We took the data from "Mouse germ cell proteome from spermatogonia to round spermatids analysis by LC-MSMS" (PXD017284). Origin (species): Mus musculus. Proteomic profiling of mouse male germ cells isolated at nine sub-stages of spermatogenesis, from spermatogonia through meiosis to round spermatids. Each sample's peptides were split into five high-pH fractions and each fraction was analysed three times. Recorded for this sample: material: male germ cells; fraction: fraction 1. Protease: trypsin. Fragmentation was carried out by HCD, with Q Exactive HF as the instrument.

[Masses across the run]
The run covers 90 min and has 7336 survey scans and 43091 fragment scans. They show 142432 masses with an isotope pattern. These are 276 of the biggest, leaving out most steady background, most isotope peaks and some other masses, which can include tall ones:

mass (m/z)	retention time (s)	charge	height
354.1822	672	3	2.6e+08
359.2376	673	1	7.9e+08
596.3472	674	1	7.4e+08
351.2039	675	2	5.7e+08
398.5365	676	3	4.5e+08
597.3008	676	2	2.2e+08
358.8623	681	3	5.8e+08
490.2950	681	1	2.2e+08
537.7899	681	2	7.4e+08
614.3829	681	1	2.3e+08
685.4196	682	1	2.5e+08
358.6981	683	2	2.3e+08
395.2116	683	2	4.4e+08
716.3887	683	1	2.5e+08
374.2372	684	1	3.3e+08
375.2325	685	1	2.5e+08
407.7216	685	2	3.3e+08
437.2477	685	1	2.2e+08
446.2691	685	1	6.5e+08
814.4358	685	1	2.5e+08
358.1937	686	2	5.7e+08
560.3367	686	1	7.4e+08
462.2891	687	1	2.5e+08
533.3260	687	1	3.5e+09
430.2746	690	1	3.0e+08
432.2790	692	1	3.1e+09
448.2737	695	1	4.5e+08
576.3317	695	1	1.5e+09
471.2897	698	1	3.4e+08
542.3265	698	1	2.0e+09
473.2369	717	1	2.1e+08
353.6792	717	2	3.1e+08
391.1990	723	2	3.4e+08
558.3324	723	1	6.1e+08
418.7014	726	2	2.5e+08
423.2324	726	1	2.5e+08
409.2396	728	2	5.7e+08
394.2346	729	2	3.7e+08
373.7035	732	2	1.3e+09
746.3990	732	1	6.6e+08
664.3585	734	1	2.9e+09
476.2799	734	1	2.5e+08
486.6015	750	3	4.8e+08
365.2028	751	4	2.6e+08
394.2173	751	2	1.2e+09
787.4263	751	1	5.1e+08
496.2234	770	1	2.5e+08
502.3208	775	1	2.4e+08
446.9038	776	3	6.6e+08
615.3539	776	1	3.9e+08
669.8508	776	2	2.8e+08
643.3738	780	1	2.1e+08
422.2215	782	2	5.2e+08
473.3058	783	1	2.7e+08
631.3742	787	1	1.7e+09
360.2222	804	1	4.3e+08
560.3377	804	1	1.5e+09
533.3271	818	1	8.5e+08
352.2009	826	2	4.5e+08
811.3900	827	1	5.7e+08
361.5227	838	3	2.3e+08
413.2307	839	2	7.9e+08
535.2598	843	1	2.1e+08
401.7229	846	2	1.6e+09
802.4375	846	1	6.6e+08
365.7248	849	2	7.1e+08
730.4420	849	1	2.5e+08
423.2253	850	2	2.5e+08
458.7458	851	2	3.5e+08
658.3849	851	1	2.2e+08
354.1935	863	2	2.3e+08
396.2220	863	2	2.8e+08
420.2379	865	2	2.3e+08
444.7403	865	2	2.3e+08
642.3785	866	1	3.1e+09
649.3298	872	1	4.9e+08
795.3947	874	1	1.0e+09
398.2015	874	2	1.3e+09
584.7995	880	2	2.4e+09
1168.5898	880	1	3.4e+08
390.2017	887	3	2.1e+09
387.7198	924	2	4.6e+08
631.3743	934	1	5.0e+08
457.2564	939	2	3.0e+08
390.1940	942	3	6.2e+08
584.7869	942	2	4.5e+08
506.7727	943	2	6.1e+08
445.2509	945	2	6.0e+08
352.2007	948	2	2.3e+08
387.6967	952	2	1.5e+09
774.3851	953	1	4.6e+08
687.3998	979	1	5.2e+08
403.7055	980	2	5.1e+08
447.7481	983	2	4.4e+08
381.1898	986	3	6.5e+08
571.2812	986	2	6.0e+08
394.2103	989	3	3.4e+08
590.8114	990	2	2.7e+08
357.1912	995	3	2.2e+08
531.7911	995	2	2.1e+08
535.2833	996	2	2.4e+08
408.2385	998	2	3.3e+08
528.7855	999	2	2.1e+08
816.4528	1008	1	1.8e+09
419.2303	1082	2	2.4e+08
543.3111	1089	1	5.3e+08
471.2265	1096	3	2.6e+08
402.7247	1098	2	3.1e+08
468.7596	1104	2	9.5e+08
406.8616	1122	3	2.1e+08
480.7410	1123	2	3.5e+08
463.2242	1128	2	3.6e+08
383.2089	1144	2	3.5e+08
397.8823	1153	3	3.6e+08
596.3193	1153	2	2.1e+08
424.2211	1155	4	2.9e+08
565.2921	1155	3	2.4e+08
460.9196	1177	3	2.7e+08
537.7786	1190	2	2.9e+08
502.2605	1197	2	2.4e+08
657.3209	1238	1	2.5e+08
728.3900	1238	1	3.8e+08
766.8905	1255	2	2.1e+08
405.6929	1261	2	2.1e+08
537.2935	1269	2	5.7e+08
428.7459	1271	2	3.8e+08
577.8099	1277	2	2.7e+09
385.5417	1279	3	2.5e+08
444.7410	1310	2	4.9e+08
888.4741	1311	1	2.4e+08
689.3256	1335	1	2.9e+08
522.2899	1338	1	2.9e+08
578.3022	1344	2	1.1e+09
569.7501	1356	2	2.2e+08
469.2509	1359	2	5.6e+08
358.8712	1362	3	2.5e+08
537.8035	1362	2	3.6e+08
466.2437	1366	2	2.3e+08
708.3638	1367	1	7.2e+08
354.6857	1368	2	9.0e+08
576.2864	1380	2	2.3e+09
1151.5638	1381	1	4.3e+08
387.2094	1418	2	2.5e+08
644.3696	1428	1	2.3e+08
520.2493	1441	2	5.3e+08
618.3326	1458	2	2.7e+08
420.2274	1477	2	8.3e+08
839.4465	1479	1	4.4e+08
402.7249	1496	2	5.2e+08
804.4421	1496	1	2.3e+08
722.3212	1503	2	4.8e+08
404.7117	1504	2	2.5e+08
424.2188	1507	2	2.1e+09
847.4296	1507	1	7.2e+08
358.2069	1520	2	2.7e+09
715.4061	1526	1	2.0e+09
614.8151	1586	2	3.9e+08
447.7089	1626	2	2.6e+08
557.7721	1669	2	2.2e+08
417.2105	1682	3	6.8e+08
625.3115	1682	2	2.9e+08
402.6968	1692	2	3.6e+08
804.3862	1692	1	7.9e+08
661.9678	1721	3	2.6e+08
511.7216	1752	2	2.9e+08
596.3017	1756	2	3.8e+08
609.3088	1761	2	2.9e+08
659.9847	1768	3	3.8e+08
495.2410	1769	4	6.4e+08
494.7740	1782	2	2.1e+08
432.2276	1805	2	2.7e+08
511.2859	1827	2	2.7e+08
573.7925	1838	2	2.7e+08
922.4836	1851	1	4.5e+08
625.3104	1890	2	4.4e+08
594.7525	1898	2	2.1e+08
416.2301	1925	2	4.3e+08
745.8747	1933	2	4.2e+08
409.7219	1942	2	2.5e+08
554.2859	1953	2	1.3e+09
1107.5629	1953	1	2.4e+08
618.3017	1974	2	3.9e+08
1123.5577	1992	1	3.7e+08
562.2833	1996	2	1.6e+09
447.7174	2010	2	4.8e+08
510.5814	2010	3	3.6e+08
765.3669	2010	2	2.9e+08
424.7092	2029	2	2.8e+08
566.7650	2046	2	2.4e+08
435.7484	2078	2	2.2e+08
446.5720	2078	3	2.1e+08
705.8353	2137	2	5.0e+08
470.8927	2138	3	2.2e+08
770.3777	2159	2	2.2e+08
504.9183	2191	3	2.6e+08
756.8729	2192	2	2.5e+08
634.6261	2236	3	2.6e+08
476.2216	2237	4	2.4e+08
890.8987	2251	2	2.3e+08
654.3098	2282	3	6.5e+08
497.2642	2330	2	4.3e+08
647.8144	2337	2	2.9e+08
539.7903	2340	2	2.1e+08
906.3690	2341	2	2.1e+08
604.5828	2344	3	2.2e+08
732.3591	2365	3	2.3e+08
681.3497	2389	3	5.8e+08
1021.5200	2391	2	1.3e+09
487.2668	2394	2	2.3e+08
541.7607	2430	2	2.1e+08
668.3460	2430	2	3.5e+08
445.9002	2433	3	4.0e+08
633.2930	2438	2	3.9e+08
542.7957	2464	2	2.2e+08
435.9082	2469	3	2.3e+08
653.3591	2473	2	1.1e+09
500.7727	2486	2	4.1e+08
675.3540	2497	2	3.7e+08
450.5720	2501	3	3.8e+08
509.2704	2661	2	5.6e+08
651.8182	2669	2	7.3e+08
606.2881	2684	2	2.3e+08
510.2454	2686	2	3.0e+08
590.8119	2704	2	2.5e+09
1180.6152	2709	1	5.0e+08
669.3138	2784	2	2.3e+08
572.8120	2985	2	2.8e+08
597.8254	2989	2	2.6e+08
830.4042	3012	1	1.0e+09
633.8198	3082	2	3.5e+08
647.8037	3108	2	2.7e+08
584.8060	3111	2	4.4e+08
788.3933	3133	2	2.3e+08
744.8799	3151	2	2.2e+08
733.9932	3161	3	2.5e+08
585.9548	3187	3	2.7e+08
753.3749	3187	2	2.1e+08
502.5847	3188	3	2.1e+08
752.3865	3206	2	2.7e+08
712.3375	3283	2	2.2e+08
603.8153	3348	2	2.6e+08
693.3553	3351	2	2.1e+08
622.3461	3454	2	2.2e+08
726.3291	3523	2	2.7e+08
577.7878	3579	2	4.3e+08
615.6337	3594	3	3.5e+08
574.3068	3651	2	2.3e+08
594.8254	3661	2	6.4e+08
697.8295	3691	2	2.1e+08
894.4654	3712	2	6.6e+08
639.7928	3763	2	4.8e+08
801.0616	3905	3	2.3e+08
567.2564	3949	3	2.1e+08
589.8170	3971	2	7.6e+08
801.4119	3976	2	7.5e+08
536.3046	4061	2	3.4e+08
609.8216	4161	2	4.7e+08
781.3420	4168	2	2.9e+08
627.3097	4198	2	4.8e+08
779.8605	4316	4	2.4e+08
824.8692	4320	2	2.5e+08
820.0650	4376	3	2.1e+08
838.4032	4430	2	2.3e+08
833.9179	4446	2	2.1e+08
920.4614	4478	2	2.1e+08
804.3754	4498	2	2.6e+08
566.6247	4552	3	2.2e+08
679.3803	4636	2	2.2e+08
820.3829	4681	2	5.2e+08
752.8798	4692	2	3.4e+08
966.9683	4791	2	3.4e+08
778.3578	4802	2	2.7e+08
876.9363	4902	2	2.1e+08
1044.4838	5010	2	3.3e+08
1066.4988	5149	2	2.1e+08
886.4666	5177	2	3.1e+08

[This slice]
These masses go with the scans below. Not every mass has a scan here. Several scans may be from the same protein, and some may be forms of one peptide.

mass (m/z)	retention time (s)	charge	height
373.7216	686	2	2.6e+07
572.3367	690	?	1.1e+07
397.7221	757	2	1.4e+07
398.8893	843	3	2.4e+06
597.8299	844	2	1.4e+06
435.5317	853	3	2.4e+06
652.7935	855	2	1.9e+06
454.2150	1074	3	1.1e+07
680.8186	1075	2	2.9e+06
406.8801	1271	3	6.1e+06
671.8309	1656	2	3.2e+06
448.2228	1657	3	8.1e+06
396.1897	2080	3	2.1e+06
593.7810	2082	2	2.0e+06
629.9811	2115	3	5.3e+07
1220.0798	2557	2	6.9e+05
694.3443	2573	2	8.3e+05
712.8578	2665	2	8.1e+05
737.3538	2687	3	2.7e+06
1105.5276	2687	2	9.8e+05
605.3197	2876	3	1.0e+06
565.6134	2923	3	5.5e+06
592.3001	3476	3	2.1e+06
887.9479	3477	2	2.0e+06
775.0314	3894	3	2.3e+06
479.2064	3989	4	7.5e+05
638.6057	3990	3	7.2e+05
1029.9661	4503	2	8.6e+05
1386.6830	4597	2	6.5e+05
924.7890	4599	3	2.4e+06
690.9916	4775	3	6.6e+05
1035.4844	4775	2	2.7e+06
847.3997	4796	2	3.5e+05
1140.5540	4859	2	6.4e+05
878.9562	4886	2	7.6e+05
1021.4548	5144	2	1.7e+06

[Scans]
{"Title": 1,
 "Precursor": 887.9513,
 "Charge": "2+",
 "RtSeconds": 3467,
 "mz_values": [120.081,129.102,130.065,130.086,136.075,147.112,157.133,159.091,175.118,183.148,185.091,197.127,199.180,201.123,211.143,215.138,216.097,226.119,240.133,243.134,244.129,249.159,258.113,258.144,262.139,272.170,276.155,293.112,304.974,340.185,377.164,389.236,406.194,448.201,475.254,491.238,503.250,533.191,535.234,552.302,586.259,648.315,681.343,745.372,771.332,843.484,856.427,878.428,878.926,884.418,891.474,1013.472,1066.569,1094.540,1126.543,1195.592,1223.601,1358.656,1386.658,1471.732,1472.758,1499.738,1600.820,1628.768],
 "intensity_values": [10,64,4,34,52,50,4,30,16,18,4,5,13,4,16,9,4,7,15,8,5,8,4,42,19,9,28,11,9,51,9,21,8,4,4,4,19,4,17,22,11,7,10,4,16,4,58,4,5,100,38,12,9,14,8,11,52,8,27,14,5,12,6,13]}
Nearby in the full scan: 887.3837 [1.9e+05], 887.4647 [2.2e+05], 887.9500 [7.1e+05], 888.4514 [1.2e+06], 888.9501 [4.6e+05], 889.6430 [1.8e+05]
Fragment assignments: 129.10: y1-18; 130.09: y1-17; 136.08: immonium Y; 147.11: y1; 183.15: int. IP-28; 211.14: int. IP; 215.14: int. LE-28; 243.13: int. LE; 258.14: y2-18; 276.16: y2; 293.11: int. EY; 340.19: int. PLE; 377.16: b7-18^2; 389.24: y3; 406.19: int. LEY; 491.24: b9^2; 503.25: int. PLEY; 535.23: int. EYLE; 552.30: y4; 586.26: b5; 681.34: y5; 745.37: int. PLEYLE; 771.33: b7; 856.43: a8; 884.42: b8; 891.47: y7; 1094.54: b10; 1223.60: b11; 1358.66: a12; 1386.66: b12; 1499.74: b13; 1628.77: b14
Putative peptide: GRNEEQGIPLEYLEK
Certainty: firm

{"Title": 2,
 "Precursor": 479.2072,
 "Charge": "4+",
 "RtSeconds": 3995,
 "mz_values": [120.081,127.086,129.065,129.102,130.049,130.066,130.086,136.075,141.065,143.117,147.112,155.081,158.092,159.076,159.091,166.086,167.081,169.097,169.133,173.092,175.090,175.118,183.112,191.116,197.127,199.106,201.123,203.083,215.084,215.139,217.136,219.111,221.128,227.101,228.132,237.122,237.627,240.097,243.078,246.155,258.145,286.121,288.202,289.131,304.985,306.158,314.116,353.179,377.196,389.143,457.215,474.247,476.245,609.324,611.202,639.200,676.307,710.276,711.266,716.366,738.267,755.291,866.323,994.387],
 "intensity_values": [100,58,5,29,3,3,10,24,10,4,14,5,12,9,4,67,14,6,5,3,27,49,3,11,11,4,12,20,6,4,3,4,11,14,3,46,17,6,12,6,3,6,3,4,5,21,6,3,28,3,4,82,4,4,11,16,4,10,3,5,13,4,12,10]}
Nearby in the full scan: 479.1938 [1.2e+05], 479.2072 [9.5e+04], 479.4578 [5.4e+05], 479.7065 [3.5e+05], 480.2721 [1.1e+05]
Fragment assignments: 158.09: y1-17; 175.09: a2; 175.12: y1; 203.08: b2; 237.63: y4^2; 289.13: y2-17; 306.16: y2; 377.20: y3; 389.14: b4; 457.22: y4-17; 474.25: y4; 611.20: a6; 639.20: b6; 676.31: y6; 710.28: a7; 738.27: b7; 866.32: b8; 994.39: b9
Putative peptide: AMADPEVQQIMSDPAMR with an aluminium ion in place of three protons (+23.958 Da) (unlocalised)
Certainty: good

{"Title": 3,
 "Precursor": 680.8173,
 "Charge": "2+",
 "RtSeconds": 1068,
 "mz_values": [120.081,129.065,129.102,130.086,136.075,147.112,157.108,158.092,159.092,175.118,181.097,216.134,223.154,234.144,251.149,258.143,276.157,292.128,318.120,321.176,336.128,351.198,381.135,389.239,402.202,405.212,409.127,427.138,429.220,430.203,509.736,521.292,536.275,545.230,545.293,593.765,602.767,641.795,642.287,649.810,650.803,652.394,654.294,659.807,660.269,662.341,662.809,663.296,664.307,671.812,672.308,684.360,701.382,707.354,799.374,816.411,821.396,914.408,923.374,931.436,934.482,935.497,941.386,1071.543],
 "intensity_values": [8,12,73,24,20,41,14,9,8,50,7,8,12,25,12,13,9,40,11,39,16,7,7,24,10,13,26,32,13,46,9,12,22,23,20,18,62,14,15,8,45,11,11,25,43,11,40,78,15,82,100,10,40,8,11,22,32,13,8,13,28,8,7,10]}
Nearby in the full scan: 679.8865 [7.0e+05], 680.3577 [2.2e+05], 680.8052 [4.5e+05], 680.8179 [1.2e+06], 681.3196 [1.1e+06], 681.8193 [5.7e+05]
Fragment assignments: 157.11: y1-18; 158.09: y1-17; 159.09: immonium W; 175.12: y1; 351.20: y5^2; 430.20: b4; 545.23: b5; 593.77: b10^2; 602.77: y10^2; 671.81: prec-18^2; 672.31: prec-17^2; 684.36: y5-17; 701.38: y5; 799.37: y6-17; 816.41: y6; 914.41: y7-17; 931.44: y7
Putative peptide: RGTDDDRPSWR
Certainty: firm

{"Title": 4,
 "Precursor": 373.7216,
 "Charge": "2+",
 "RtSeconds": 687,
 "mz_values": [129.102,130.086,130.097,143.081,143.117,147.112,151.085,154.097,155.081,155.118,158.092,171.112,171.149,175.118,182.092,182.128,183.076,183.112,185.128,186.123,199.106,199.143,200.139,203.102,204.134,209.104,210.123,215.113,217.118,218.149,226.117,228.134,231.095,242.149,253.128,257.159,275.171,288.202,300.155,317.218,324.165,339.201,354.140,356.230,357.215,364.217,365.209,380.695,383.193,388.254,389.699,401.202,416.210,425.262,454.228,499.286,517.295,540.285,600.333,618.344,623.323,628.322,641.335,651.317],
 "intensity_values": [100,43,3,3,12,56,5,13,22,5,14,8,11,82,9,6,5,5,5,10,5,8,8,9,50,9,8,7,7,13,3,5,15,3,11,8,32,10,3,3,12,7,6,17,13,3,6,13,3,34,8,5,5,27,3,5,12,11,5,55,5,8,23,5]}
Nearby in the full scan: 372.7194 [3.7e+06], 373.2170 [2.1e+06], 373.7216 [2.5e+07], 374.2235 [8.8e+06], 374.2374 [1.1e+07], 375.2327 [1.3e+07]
Fragment assignments: 129.10: y1-18; 130.09: y1-17; 147.11: y1; 200.14: y2-18; 218.15: y2; 242.15: int. LGA; 257.16: y3-18; 275.17: y3; 300.16: int. ELG; 365.21: prec-17^2; 388.25: y4; 401.20: int. TELG; 499.29: y5-18; 517.30: y5; 600.33: b6; 618.34: y6
Putative peptide: KTELGAK
Certainty: firm

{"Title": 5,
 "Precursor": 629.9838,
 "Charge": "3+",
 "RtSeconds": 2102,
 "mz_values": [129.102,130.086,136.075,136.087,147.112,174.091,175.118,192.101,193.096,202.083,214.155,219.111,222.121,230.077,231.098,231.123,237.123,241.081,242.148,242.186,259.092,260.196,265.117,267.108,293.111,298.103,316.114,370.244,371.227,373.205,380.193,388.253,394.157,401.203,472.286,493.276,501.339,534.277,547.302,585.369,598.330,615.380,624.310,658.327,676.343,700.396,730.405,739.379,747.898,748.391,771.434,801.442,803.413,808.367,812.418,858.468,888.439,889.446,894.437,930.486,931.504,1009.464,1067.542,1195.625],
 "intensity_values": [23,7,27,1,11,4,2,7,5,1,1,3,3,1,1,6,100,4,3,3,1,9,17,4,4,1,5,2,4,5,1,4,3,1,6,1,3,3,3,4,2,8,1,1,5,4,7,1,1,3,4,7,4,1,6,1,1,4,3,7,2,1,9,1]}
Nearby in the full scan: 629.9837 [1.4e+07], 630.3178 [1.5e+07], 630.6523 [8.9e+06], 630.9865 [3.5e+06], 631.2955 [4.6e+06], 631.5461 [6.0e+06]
Fragment assignments: 129.10: y1-18; 130.09: y1-17; 136.08: immonium Y; 147.11: y1; 202.08: int. N(deam)N-28; 214.16: int. LQ-28; 230.08: int. N(deam)N; 231.10: int. EE-28; 237.12: a2; 241.08: int. EE-18; 242.15: int. LQ; 242.19: y2-18; 259.09: int. EE; 260.20: y2; 265.12: b2; 267.11: int. HE; 293.11: int. YE; 298.10: int. EEG-18; 316.11: int. EEG; 370.24: y3-18; 371.23: y3-17; 388.25: y3; 394.16: b3; 501.34: y4; 534.28: y9^2; 598.33: y10^2; 615.38: y5; 624.31: prec-17^3; 730.41: y6; 739.38: y13-17^2; 747.90: y13^2; 801.44: y7; 803.41: y14-18^2; 812.42: y14^2; 930.49: y8; 1067.54: y9; 1195.63: y10
Putative peptide: TYEEGLKHEAN(deam)NLQLK
Certainty: good

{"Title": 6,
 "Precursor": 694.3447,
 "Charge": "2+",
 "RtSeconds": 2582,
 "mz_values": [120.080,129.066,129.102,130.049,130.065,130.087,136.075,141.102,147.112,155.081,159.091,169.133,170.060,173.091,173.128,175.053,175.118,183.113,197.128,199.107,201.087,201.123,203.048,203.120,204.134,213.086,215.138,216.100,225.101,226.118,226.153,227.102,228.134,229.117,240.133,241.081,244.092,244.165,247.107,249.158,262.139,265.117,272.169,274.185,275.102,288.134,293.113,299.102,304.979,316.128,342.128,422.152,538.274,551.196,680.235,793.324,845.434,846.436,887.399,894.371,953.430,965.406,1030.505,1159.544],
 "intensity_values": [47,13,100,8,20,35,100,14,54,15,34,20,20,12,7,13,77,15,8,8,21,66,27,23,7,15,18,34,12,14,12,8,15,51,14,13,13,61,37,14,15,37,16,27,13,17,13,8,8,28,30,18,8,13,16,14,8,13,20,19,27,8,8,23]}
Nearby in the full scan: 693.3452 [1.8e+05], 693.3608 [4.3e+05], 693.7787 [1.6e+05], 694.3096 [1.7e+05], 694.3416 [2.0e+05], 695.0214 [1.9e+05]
Fragment assignments: 175.12: y1; 201.12: a2; 229.12: b2; 846.44: y7; 1030.51: y9
Putative peptide: DLAGPSDITVQDR picked at isotope +1
Certainty: tentative

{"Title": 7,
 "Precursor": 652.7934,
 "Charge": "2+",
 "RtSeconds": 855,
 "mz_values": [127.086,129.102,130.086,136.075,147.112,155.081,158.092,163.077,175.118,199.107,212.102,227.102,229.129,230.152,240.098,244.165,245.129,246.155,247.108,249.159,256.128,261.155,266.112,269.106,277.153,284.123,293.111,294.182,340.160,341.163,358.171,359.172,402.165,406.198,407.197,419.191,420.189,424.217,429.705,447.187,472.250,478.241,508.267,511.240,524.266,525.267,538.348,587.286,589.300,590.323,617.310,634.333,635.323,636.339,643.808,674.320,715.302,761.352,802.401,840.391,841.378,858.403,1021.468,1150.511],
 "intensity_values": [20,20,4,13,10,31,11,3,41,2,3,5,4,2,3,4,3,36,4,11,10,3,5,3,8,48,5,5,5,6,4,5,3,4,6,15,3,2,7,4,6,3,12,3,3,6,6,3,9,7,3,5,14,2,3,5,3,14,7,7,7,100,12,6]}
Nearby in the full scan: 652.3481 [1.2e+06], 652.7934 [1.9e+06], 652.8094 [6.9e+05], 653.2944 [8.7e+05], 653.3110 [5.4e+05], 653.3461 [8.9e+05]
Fragment assignments: 127.09: a2; 136.08: immonium Y; 155.08: b2; 158.09: y1-17; 175.12: y1; 199.11: int. PE-28; 227.10: int. PE; 256.13: a3; 266.11: b3-18; 284.12: b3; 293.11: int. EY; 419.19: a4; 429.71: y8^2; 447.19: b4; 511.24: y9^2; 587.29: y5; 674.32: y6; 761.35: y7; 840.39: y8-18; 841.38: y8-17; 858.40: y8; 1021.47: y9; 1150.51: y10
Putative peptide: GPEYPSSSTSHR
Certainty: firm

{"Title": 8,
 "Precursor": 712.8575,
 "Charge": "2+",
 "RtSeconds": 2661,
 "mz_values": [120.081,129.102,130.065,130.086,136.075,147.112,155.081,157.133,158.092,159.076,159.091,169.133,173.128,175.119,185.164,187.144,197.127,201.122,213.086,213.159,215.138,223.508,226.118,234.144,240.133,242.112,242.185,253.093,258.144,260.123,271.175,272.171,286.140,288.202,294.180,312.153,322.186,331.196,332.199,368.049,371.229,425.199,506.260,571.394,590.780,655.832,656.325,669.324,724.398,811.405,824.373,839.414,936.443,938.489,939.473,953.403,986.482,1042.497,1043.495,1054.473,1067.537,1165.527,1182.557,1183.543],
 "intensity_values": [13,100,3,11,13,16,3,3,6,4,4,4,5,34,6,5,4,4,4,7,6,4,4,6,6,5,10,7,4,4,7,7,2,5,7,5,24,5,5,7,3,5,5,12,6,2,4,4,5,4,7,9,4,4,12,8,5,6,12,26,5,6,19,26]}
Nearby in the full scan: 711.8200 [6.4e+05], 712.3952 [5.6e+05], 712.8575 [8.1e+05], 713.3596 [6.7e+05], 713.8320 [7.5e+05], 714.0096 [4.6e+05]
Fragment assignments: 120.08: immonium F; 158.09: y1-17; 175.12: y1; 242.19: b2; 322.19: y2; 371.23: b3; 656.33: y10^2; 811.41: y6; 939.47: y7; 1165.53: y9-18; 1183.54: y9
Putative peptide: LKEN(deam)QEFVNFR
Certainty: firm

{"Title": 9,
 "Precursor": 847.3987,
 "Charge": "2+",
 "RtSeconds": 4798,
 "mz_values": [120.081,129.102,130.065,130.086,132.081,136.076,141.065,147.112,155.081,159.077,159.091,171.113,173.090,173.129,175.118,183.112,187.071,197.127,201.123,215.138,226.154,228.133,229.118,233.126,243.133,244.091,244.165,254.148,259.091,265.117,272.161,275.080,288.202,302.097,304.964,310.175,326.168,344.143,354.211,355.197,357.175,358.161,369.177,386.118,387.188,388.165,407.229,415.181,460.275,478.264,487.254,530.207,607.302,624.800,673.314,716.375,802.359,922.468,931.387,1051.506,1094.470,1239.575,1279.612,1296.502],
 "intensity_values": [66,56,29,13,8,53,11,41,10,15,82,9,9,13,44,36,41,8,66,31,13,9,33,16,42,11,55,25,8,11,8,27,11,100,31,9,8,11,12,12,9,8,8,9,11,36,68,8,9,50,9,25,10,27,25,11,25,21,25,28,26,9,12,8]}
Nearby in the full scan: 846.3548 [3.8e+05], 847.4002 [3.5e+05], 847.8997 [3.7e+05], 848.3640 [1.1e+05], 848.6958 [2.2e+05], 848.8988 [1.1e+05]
Fragment assignments: 129.10: y1-18; 130.09: y1-17; 136.08: immonium Y; 147.11: y1; 159.08: a2; 187.07: b2; 302.10: b3; 310.18: y2; 344.14: int. DDI; 358.16: int. DIE; 387.19: a4; 407.23: y3; 415.18: b4; 478.26: y4; 530.21: b5; 607.30: y5; 922.47: y8; 1051.51: y9; 1279.61: y11
Putative peptide: ADDIDIEAMLEAPYK
Certainty: firm

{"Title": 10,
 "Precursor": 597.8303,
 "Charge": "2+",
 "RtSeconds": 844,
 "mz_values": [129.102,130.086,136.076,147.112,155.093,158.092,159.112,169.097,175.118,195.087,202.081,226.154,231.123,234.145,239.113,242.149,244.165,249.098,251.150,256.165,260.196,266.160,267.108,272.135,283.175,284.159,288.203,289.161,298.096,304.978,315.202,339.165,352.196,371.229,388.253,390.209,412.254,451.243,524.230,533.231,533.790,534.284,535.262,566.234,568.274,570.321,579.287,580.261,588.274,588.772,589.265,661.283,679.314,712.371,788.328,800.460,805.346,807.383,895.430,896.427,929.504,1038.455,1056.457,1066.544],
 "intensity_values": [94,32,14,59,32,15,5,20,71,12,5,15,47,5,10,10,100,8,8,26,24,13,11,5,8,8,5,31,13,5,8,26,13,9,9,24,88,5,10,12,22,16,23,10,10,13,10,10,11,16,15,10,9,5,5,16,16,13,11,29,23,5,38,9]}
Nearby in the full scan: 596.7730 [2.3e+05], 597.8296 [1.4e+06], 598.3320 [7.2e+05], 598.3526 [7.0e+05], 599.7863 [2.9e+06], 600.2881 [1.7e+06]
Relative to scan 5, this peptide measures about 693.28 Da lighter. Shared peaks include that scan's y1, y2 and y3.
Fragment assignments: 129.10: y1-18; 130.09: y1-17; 147.11: y1; 260.20: y2; 266.16: b2; 371.23: y3-17; 388.25: y3; 533.79: y9^2; 800.46: y7; 929.50: y8
Putative peptide: KHEANNLQLK
Certainty: firm

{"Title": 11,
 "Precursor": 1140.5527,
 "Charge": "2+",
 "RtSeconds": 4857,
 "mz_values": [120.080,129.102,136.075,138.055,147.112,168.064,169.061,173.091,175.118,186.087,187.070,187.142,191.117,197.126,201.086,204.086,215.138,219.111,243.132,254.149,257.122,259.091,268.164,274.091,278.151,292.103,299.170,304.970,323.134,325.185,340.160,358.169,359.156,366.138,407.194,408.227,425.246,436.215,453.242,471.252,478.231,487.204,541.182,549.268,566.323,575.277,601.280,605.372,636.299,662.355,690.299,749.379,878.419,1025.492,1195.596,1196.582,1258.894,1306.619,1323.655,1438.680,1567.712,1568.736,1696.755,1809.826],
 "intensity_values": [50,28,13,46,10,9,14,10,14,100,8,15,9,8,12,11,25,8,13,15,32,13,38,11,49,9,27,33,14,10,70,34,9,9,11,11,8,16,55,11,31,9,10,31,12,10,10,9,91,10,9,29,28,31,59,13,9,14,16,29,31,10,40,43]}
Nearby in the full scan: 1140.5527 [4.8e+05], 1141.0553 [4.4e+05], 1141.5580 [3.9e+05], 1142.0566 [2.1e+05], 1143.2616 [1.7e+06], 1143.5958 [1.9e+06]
Fragment assignments: 120.08: immonium F; 129.10: y1-18; 147.11: y1; 169.06: b2-17; 173.09: int. AT; 186.09: b2; 187.14: int. TI-28; 197.13: int. TI-18; 201.09: int. AE; 215.14: int. TI; 243.13: int. LE; 257.12: b3; 259.09: int. EE; 278.15: y2; 299.17: int. QGL; 340.16: b4-18; 358.17: b4; 359.16: int. SAAE; 407.19: y3; 453.24: b5-18; 471.25: b5; 478.23: y4; 487.20: int. LEED; 549.27: y5; 566.32: b6-18; 636.30: y6; 749.38: y7; 878.42: y8; 1025.49: y9; 1195.60: y11; 1306.62: y12-17; 1323.66: y12; 1438.68: y13; 1567.71: y14; 1696.76: y15; 1809.83: y16
Putative peptide: GQATILEEDQGLFEISAAEMK
Certainty: firm

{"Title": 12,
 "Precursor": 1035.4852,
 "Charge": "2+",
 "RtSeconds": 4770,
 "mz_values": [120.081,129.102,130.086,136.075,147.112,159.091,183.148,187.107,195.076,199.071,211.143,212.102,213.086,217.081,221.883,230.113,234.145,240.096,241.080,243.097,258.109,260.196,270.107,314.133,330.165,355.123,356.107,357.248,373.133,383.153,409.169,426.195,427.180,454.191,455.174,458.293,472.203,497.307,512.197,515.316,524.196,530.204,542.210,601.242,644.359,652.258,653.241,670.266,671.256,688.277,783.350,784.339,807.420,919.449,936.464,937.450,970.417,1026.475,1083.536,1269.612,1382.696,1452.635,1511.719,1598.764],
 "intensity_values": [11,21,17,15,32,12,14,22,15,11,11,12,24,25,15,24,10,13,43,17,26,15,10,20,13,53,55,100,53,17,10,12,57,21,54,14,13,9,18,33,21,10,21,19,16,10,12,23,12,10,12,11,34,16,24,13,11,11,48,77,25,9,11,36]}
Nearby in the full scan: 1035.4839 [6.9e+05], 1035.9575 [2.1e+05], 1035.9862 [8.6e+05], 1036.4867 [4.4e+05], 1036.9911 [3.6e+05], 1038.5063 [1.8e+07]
Fragment assignments: 120.08: immonium F; 129.10: y1-18; 130.09: y1-17; 136.08: immonium Y; 147.11: y1; 159.09: immonium W; 183.15: int. PL-28; 187.11: int. VS; 199.07: int. SE-18; 211.14: int. PL; 217.08: int. SE; 230.11: a2; 240.10: b2-18; 241.08: b2-17; 258.11: b2; 260.20: y2; 330.17: int. SEI; 355.12: b3-18; 356.11: b3-17; 357.25: y3; 373.13: b3; 454.19: b4-18; 455.17: b4-17; 458.29: y4; 472.20: b4; 497.31: y5-18; 515.32: y5; 542.21: b5-17; 644.36: y6; 670.27: b6-18; 688.28: b6; 783.35: b7-18; 784.34: b7-17; 807.42: y7; 936.46: y8; 970.42: b8-17; 1026.48: prec-18^2; 1083.54: y9; 1269.61: y10; 1382.70: y11; 1598.76: y13
Putative peptide: QEDVSEIWFEYEGTPLK
Certainty: firm

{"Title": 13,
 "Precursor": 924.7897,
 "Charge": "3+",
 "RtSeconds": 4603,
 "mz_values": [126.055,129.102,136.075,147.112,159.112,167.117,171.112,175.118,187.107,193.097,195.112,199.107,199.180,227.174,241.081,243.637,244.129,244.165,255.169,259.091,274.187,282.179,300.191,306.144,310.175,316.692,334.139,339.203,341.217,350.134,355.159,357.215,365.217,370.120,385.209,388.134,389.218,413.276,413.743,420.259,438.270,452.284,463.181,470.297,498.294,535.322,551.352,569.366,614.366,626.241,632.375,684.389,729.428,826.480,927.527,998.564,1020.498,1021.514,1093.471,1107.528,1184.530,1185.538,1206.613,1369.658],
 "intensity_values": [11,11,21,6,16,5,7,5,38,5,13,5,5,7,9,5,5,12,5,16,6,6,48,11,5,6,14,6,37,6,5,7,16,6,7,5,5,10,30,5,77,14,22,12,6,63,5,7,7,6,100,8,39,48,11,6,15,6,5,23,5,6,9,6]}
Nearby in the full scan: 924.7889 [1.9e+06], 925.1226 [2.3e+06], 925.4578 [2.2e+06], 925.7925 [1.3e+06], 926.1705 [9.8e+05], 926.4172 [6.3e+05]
Fragment assignments: 129.10: y1-18; 147.11: y1; 159.11: a2; 167.12: int. PP-28; 171.11: y3^2; 187.11: b2; 195.11: int. PP; 199.11: int. TP; 199.18: int. LL-28; 227.17: int. LL; 241.08: int. EE-18; 244.13: int. AAT; 244.17: y2; 259.09: int. EE; 282.18: b3-18; 300.19: b3; 316.69: y6^2; 341.22: y3; 365.22: y7^2; 385.21: int. LGVD; 388.13: int. EEE; 389.22: int. PPPP; 413.28: b4; 413.74: y8^2; 420.26: y4-18; 438.27: y4; 452.28: b5-18; 470.30: b5; 535.32: y5; 551.35: b6-18; 569.37: b6; 632.38: y6; 684.39: b7; 729.43: y7; 826.48: y8; 927.53: y9; 998.56: y10
Putative peptide: SVLLGVDLGSMDEEEEAATPPPPPPPK
Certainty: firm

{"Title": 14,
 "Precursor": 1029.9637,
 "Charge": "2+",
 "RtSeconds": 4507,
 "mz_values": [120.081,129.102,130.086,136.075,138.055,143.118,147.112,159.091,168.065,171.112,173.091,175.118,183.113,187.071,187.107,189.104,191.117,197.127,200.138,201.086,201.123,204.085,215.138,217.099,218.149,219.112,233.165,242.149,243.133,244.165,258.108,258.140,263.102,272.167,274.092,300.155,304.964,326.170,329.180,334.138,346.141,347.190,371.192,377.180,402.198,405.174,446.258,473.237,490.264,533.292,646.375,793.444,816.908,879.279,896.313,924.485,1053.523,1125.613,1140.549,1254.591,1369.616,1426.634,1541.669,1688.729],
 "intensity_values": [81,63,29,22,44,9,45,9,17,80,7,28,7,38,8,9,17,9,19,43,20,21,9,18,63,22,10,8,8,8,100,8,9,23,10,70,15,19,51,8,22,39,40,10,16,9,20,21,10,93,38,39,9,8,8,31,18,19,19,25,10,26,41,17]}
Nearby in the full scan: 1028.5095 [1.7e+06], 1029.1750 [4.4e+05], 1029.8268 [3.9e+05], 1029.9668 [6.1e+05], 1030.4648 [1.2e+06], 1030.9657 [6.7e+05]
Fragment assignments: 120.08: immonium F; 129.10: y1-18; 130.09: y1-17; 143.12: a2; 147.11: y1; 171.11: b2; 173.09: int. EA-28; 187.07: int. GE; 187.11: int. SV; 191.12: int. AF-28; 200.14: y2-18; 201.09: int. EA; 201.12: y2-17; 218.15: y2; 219.11: int. AF; 258.11: int. GEA; 263.10: int. FD; 300.16: b3; 329.18: y3-18; 334.14: int. AFD; 347.19: y3; 371.19: b4; 405.17: int. GEAF; 446.26: y4; 533.29: y5; 646.38: y6; 793.44: y7; 924.49: y8; 1053.52: y9; 1140.55: y10; 1254.59: y11; 1369.62: y12; 1426.63: y13; 1541.67: y14; 1688.73: y15
Putative peptide: LGEAFDGDNSEMFLSVEAK
Certainty: firm

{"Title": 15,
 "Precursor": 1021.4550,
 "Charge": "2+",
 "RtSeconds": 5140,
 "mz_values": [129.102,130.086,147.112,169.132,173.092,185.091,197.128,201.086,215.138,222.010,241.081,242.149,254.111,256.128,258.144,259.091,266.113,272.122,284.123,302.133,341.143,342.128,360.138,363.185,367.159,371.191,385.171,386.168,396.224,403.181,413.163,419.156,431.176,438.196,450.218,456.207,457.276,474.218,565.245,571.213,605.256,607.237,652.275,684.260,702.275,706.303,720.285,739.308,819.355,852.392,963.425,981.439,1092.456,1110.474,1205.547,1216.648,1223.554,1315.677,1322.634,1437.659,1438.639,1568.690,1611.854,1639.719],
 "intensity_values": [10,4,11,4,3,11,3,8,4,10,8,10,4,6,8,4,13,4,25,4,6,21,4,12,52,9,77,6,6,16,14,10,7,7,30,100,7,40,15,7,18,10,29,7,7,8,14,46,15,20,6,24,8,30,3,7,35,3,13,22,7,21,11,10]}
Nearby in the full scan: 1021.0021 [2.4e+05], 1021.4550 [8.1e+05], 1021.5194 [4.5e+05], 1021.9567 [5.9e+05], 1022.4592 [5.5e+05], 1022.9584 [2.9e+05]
Fragment assignments: 129.10: y1-18; 130.09: y1-17; 147.11: y1; 173.09: a2; 201.09: b2; 241.08: int. EE-18; 258.14: y2-18; 259.09: int. EE; 284.12: b3-18; 302.13: b3; 363.19: y3; 385.17: b4-18; 403.18: b4; 419.16: int. TAMD; 450.22: y4; 456.21: b5-18; 474.22: b5; 565.25: y5; 605.26: b6; 652.28: y6; 702.28: b7-18; 720.29: b7; 739.31: y7; 819.36: b8; 852.39: y8; 963.43: y9-18; 981.44: y9; 1092.46: y10-18; 1110.47: y10; 1205.55: y11-18; 1223.55: y11; 1322.63: y12; 1437.66: y13; 1568.69: y14; 1639.72: y15
Putative peptide: (ac)-ASTTAMDVLEELSSDSSEK
Certainty: firm

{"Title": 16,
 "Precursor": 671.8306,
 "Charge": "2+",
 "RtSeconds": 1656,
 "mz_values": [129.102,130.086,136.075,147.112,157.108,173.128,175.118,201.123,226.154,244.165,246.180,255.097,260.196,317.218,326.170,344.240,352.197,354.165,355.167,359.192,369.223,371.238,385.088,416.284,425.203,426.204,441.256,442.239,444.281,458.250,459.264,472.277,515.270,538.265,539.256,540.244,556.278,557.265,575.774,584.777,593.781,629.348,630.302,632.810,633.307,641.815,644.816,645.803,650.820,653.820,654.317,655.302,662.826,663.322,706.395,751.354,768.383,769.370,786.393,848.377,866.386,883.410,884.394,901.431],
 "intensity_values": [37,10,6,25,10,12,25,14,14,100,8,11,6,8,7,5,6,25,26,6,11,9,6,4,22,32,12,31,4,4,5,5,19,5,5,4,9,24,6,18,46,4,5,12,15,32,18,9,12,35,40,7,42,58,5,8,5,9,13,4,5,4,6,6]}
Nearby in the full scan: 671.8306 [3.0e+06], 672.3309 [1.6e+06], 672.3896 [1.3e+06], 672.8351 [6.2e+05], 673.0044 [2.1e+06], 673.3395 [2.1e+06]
Fragment assignments: 157.11: y1-18; 175.12: y1; 442.24: b4; 458.25: y3; 515.27: y4; 539.26: b5-18; 540.24: b5-17; 557.27: b5; 575.77: b10-18^2; 584.78: b10^2; 593.78: y10^2; 662.83: prec-18^2; 663.32: prec-17^2; 768.38: y6-18; 769.37: y6-17; 786.39: y6; 883.41: y7-18; 884.39: y7-17; 901.43: y7
Putative peptide: RGLDDDRGPWR
Certainty: firm

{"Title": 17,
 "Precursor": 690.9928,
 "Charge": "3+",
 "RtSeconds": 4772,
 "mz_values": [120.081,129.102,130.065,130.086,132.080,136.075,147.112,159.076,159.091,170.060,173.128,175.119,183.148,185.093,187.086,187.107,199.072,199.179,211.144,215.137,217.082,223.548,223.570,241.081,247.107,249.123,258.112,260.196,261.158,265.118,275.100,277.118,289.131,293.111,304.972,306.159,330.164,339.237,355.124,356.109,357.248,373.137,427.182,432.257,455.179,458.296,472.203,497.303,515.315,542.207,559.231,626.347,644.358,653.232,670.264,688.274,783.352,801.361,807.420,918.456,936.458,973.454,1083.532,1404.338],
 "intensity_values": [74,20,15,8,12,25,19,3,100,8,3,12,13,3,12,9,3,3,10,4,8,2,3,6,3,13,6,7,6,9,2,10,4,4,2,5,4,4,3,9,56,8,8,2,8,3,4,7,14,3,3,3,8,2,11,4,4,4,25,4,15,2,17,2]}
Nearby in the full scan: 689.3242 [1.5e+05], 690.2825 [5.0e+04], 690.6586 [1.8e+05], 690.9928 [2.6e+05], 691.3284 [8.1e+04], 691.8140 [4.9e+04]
Fragment assignments: 120.08: immonium F; 129.10: y1-18; 130.09: y1-17; 136.08: immonium Y; 147.11: y1; 159.08: int. GT; 159.09: immonium W; 183.15: int. PL-28; 187.11: int. VS; 199.07: int. SE-18; 211.14: int. PL; 217.08: int. SE; 241.08: b2-17; 249.12: int. FE-28; 258.11: b2; 260.20: y2; 265.12: int. EY-28; 275.10: int. EY-18; 277.12: int. FE; 293.11: int. EY; 330.16: int. SEI; 339.24: y3-18; 355.12: b3-18; 356.11: b3-17; 357.25: y3; 373.14: b3; 455.18: b4-17; 458.30: y4; 472.20: b4; 497.30: y5-18; 515.32: y5; 542.21: b5-17; 559.23: b5; 626.35: y6-18; 644.36: y6; 670.26: b6-18; 688.27: b6; 783.35: b7-18; 801.36: b7; 807.42: y7; 918.46: y8-18; 936.46: y8; 1083.53: y9
Putative peptide: QEDVSEIWFEYEGTPLK picked at isotope +1
Certainty: firm

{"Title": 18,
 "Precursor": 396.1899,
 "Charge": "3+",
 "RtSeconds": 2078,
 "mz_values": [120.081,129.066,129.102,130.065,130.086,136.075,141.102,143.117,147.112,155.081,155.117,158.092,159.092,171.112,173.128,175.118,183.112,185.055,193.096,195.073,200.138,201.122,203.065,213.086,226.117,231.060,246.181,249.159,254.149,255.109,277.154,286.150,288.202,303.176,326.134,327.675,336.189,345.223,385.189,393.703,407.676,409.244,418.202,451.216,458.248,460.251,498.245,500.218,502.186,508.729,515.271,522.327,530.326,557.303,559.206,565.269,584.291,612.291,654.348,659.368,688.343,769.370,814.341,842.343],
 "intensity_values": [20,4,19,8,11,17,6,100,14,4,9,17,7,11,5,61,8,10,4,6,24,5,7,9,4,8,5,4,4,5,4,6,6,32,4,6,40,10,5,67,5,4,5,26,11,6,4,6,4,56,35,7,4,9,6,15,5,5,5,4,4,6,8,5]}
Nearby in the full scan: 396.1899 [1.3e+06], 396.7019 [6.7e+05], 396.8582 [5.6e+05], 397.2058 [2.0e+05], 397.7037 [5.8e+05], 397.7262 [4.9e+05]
Against scan 16, the neutral mass is about 156.10 Da lighter. The peaks in common include that scan's y1, y3 and y4.
Fragment assignments: 143.12: a2; 155.08: int. GP; 158.09: y1-17; 159.09: immonium W; 171.11: b2; 175.12: y1; 203.07: int. DD-28; 231.06: int. DD; 327.68: y5-17^2; 336.19: y5^2; 385.19: y6-17^2; 393.70: y6^2; 451.22: y7^2; 458.25: y3; 498.25: y4-17; 500.22: y8-17^2; 502.19: int. DDDR; 508.73: y8^2; 515.27: y4; 565.27: y9^2; 654.35: y5-17; 769.37: y6-17
Putative peptide: GLDDDRGPWR
Certainty: firm
Likely interfering peptide: VDGHKDIQMPDGIR (4+), giving 288.20: y2; 345.22: y3; 460.25: y4; 557.30: y5; 688.34: y6

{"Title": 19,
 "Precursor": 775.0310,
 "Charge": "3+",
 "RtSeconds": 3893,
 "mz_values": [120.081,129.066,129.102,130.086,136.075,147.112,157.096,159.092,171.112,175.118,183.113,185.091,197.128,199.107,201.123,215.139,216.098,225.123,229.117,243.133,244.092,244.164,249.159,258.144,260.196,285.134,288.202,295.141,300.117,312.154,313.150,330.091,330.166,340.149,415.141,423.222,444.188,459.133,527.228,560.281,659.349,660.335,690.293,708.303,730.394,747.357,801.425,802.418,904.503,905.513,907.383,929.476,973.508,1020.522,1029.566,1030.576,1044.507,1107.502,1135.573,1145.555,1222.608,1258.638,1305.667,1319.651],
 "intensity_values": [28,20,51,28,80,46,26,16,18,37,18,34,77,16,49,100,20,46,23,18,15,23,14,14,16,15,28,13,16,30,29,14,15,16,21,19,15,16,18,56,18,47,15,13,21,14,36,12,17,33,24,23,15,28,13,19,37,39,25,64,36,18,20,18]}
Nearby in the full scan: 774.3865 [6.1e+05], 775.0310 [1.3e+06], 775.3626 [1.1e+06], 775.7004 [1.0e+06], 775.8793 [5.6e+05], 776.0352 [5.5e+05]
Fragment assignments: 120.08: immonium F; 129.10: y1-18; 130.09: y1-17; 136.08: immonium Y; 147.11: y1; 215.14: a2; 225.12: b2-18; 243.13: b2; 258.14: y2-18; 295.14: int. PTN-18; 313.15: int. PTN; 330.17: a3; 340.15: b3-18; 423.22: y3; 444.19: int. PTNM; 560.28: y4; 659.35: y5; 708.30: int. PTNMTY; 801.43: y7; 929.48: y8; 1044.51: y9; 1145.56: y10; 1258.64: y11
Putative peptide: ELDPTNMTYITN(deam)QAAVHFEK
Certainty: firm

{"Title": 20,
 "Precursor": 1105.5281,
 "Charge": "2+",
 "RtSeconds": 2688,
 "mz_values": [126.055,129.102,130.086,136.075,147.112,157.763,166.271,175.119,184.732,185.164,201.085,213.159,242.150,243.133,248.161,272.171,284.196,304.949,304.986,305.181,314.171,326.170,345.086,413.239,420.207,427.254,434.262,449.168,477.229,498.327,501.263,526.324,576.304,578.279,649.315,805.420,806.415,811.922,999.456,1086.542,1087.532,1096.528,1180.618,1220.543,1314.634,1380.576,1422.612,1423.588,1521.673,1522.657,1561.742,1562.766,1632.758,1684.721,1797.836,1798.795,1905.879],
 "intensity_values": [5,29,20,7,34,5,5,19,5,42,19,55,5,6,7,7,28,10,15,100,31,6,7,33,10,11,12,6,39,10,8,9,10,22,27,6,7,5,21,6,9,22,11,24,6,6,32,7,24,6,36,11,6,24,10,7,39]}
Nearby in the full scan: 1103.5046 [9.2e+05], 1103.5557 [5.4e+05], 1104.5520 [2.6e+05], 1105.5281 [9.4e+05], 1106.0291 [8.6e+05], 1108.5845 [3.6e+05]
Fragment assignments: 129.10: y1-18; 130.09: y1-17; 136.08: immonium Y; 147.11: y1; 185.16: a2; 201.09: int. AE; 213.16: b2; 243.13: int. EL; 248.16: y2; 284.20: b3; 305.18: y3; 314.17: int. LAE; 413.24: b4; 420.21: y4; 427.25: int. LAEL; 477.23: y5; 498.33: a5; 526.32: b5; 578.28: y6; 649.32: y7; 999.46: y19^2; 1096.53: prec-18^2; 1220.54: y12; 1422.61: y14; 1521.67: y15; 1561.74: b14; 1684.72: y16; 1797.84: y17; 1905.88: b18
Putative peptide: VLAELYVSDREGNDATGDGTK
Certainty: firm

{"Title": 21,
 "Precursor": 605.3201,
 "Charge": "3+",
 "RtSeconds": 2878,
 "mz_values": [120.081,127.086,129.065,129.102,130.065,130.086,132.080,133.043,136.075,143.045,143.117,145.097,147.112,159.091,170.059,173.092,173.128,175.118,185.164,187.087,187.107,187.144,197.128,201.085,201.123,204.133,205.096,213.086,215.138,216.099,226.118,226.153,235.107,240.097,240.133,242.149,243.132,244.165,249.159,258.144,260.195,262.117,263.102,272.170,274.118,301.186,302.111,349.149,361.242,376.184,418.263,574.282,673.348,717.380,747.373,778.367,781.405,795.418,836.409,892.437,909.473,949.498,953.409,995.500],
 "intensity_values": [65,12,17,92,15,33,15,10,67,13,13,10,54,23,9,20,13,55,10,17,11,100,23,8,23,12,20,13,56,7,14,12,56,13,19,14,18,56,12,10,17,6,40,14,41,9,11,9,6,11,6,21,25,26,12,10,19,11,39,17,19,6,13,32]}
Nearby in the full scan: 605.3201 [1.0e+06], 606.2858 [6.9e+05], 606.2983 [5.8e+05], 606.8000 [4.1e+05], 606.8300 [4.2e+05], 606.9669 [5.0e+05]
Fragment assignments: 129.10: y1-18; 130.09: y1-17; 147.11: y1; 201.12: y4-17^2; 215.14: a2; 243.13: b2; 258.14: y5-18^2; 418.26: y4; 717.38: y7
Putative peptide: ELIEQLQN(deam)KPSDLGTK
Certainty: tentative

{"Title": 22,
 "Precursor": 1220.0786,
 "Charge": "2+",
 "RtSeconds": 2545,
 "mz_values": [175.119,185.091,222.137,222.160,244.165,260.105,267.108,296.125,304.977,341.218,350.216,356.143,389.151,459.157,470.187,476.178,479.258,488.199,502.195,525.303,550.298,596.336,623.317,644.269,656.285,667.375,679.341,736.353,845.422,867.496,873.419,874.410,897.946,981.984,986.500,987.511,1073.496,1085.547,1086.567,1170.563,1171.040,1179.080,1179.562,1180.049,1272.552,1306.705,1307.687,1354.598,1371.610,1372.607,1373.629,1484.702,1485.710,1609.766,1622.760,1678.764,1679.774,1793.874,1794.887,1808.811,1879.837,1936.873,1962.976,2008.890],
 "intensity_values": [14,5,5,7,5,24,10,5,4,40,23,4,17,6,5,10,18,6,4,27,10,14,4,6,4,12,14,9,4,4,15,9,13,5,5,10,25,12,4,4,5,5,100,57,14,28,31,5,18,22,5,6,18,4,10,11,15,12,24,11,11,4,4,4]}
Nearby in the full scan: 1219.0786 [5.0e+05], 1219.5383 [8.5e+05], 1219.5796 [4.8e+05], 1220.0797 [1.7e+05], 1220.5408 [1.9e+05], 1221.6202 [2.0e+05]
Fragment assignments: 244.17: y2; 260.11: b2; 341.22: y3; 389.15: b3; 459.16: b4-17; 476.18: b4; 488.20: int. PSSSE; 525.30: y5; 596.34: y6; 644.27: b6; 667.38: y7; 867.50: y9; 1306.71: y14; 1793.87: y19; 1794.89: y19 isotope
Putative peptide: MQESPAPSSSEPAEAATVAAPSPPK picked at isotope +2
Certainty: good

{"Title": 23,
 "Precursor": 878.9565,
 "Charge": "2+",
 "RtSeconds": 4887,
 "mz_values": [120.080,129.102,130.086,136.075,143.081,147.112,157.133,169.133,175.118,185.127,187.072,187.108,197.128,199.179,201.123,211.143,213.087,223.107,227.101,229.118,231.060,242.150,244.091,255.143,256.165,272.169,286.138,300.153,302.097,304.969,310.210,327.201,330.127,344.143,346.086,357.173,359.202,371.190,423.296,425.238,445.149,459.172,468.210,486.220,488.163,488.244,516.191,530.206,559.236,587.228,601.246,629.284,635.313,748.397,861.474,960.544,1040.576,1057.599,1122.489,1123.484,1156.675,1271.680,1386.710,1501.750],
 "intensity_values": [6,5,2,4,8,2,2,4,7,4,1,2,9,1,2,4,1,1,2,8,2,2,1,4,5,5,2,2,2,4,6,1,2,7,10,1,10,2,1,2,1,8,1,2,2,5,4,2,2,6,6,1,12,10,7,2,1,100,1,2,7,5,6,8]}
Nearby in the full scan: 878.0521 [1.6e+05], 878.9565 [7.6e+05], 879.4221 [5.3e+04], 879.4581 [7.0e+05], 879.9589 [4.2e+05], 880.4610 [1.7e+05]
Fragment assignments: 120.08: immonium F; 143.08: b2; 157.13: int. AL-28; 169.13: int. VP-28; 175.12: y1; 185.13: int. AL; 197.13: int. VP; 201.12: int. LD-28; 229.12: int. LD; 231.06: int. DD; 255.14: y2-17; 256.17: b3; 272.17: y2; 300.15: int. ALD; 310.21: int. PVL; 330.13: int. DDV; 344.14: int. LDD; 346.09: int. DDD; 359.20: y3; 371.19: b4; 423.30: int. PVLL; 459.17: int. LDDD; 468.21: b5-18; 486.22: b5; 488.24: y4; 601.25: b6; 635.31: y5; 748.40: y6; 861.47: y7; 960.54: y8; 1040.58: y9-17; 1057.60: y9; 1156.68: y10; 1271.68: y11; 1386.71: y12; 1501.75: y13
Putative peptide: AALDDDVPVLLFESPR
Certainty: firm

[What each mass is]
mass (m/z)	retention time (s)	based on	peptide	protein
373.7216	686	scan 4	KTELGAK	Eif3a
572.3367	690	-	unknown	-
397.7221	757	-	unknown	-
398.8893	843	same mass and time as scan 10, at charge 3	KHEANNLQLK	Stip1
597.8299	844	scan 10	KHEANNLQLK	Stip1
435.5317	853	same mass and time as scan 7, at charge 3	GPEYPSSSTSHR	Gga3
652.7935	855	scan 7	GPEYPSSSTSHR	Gga3
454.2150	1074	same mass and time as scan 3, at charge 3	RGTDDDRPSWR	Eif3a
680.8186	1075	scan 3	RGTDDDRPSWR	Eif3a
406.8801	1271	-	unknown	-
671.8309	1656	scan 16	RGLDDDRGPWR	Eif3a
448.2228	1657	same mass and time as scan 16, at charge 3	RGLDDDRGPWR	Eif3a
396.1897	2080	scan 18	GLDDDRGPWR	Eif3a
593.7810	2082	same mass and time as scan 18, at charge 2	GLDDDRGPWR	Eif3a
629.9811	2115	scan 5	TYEEGLKHEAN(deam)NLQLK	Stip1
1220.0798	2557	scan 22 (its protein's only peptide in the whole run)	MQESPAPSSSEPAEAATVAAPSPPK picked at isotope +2	Pom121 (rests on one peptide)
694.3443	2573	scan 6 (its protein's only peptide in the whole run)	DLAGPSDITVQDR picked at isotope +1 (only a guess)	Alms1, if the peptide is right (rests on one peptide)
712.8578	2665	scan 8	LKEN(deam)QEFVNFR	Nipsnap2
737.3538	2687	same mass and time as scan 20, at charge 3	VLAELYVSDREGNDATGDGTK	Nars1
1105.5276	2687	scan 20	VLAELYVSDREGNDATGDGTK	Nars1
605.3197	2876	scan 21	ELIEQLQN(deam)KPSDLGTK (only a guess)	Stip1, if the peptide is right
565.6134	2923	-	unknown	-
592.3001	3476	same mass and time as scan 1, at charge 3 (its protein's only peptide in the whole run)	GRNEEQGIPLEYLEK	Dck (rests on one peptide)
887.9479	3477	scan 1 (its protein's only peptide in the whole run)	GRNEEQGIPLEYLEK	Dck (rests on one peptide)
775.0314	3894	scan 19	ELDPTNMTYITN(deam)QAAVHFEK	Stip1
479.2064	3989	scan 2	AMADPEVQQIMSDPAMR with an aluminium ion in place of three protons (+23.958 Da) (unlocalised)	Stip1
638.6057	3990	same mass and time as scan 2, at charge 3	AMADPEVQQIMSDPAMR with an aluminium ion in place of three protons (+23.958 Da); the site is not settled	Stip1
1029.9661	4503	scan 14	LGEAFDGDNSEMFLSVEAK	Crybg3
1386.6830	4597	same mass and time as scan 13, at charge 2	SVLLGVDLGSMDEEEEAATPPPPPPPK	Stip1
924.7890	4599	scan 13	SVLLGVDLGSMDEEEEAATPPPPPPPK	Stip1
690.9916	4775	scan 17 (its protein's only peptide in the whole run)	QEDVSEIWFEYEGTPLK picked at isotope +1	Atg5 (rests on one peptide)
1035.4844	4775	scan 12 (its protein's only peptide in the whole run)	QEDVSEIWFEYEGTPLK	Atg5 (rests on one peptide)
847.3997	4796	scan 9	ADDIDIEAMLEAPYK	Rbm39
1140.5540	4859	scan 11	GQATILEEDQGLFEISAAEMK	Crybg3
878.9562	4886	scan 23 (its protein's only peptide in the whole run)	AALDDDVPVLLFESPR	Mcph1 (rests on one peptide)
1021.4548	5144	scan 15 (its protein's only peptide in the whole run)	(ac)-ASTTAMDVLEELSSDSSEK	H2bw2 (rests on one peptide)

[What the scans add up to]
- Scans 2, 5, 10, 13 and 19: 5 peptides of Stress-induced-phosphoprotein 1 (Stip1, Q60864). These scans cover residues 94-109, 180-206, 253-272 and 489-505 of its 543 residues. Scan 21 may belong here too.
- Scans 3, 4, 16 and 18: 4 peptides of Eukaryotic translation initiation factor 3 subunit A (Eif3a, P23116). These scans cover residues 645-651, 980-990 and 1081-1091 of its 1344 residues.
- Scans 11 and 14: 2 peptides of Beta-gamma crystallin domain containing 3 (Crybg3, A0A338P6N4). These scans cover residues 2041-2059 and 2421-2441 of its 2952 residues.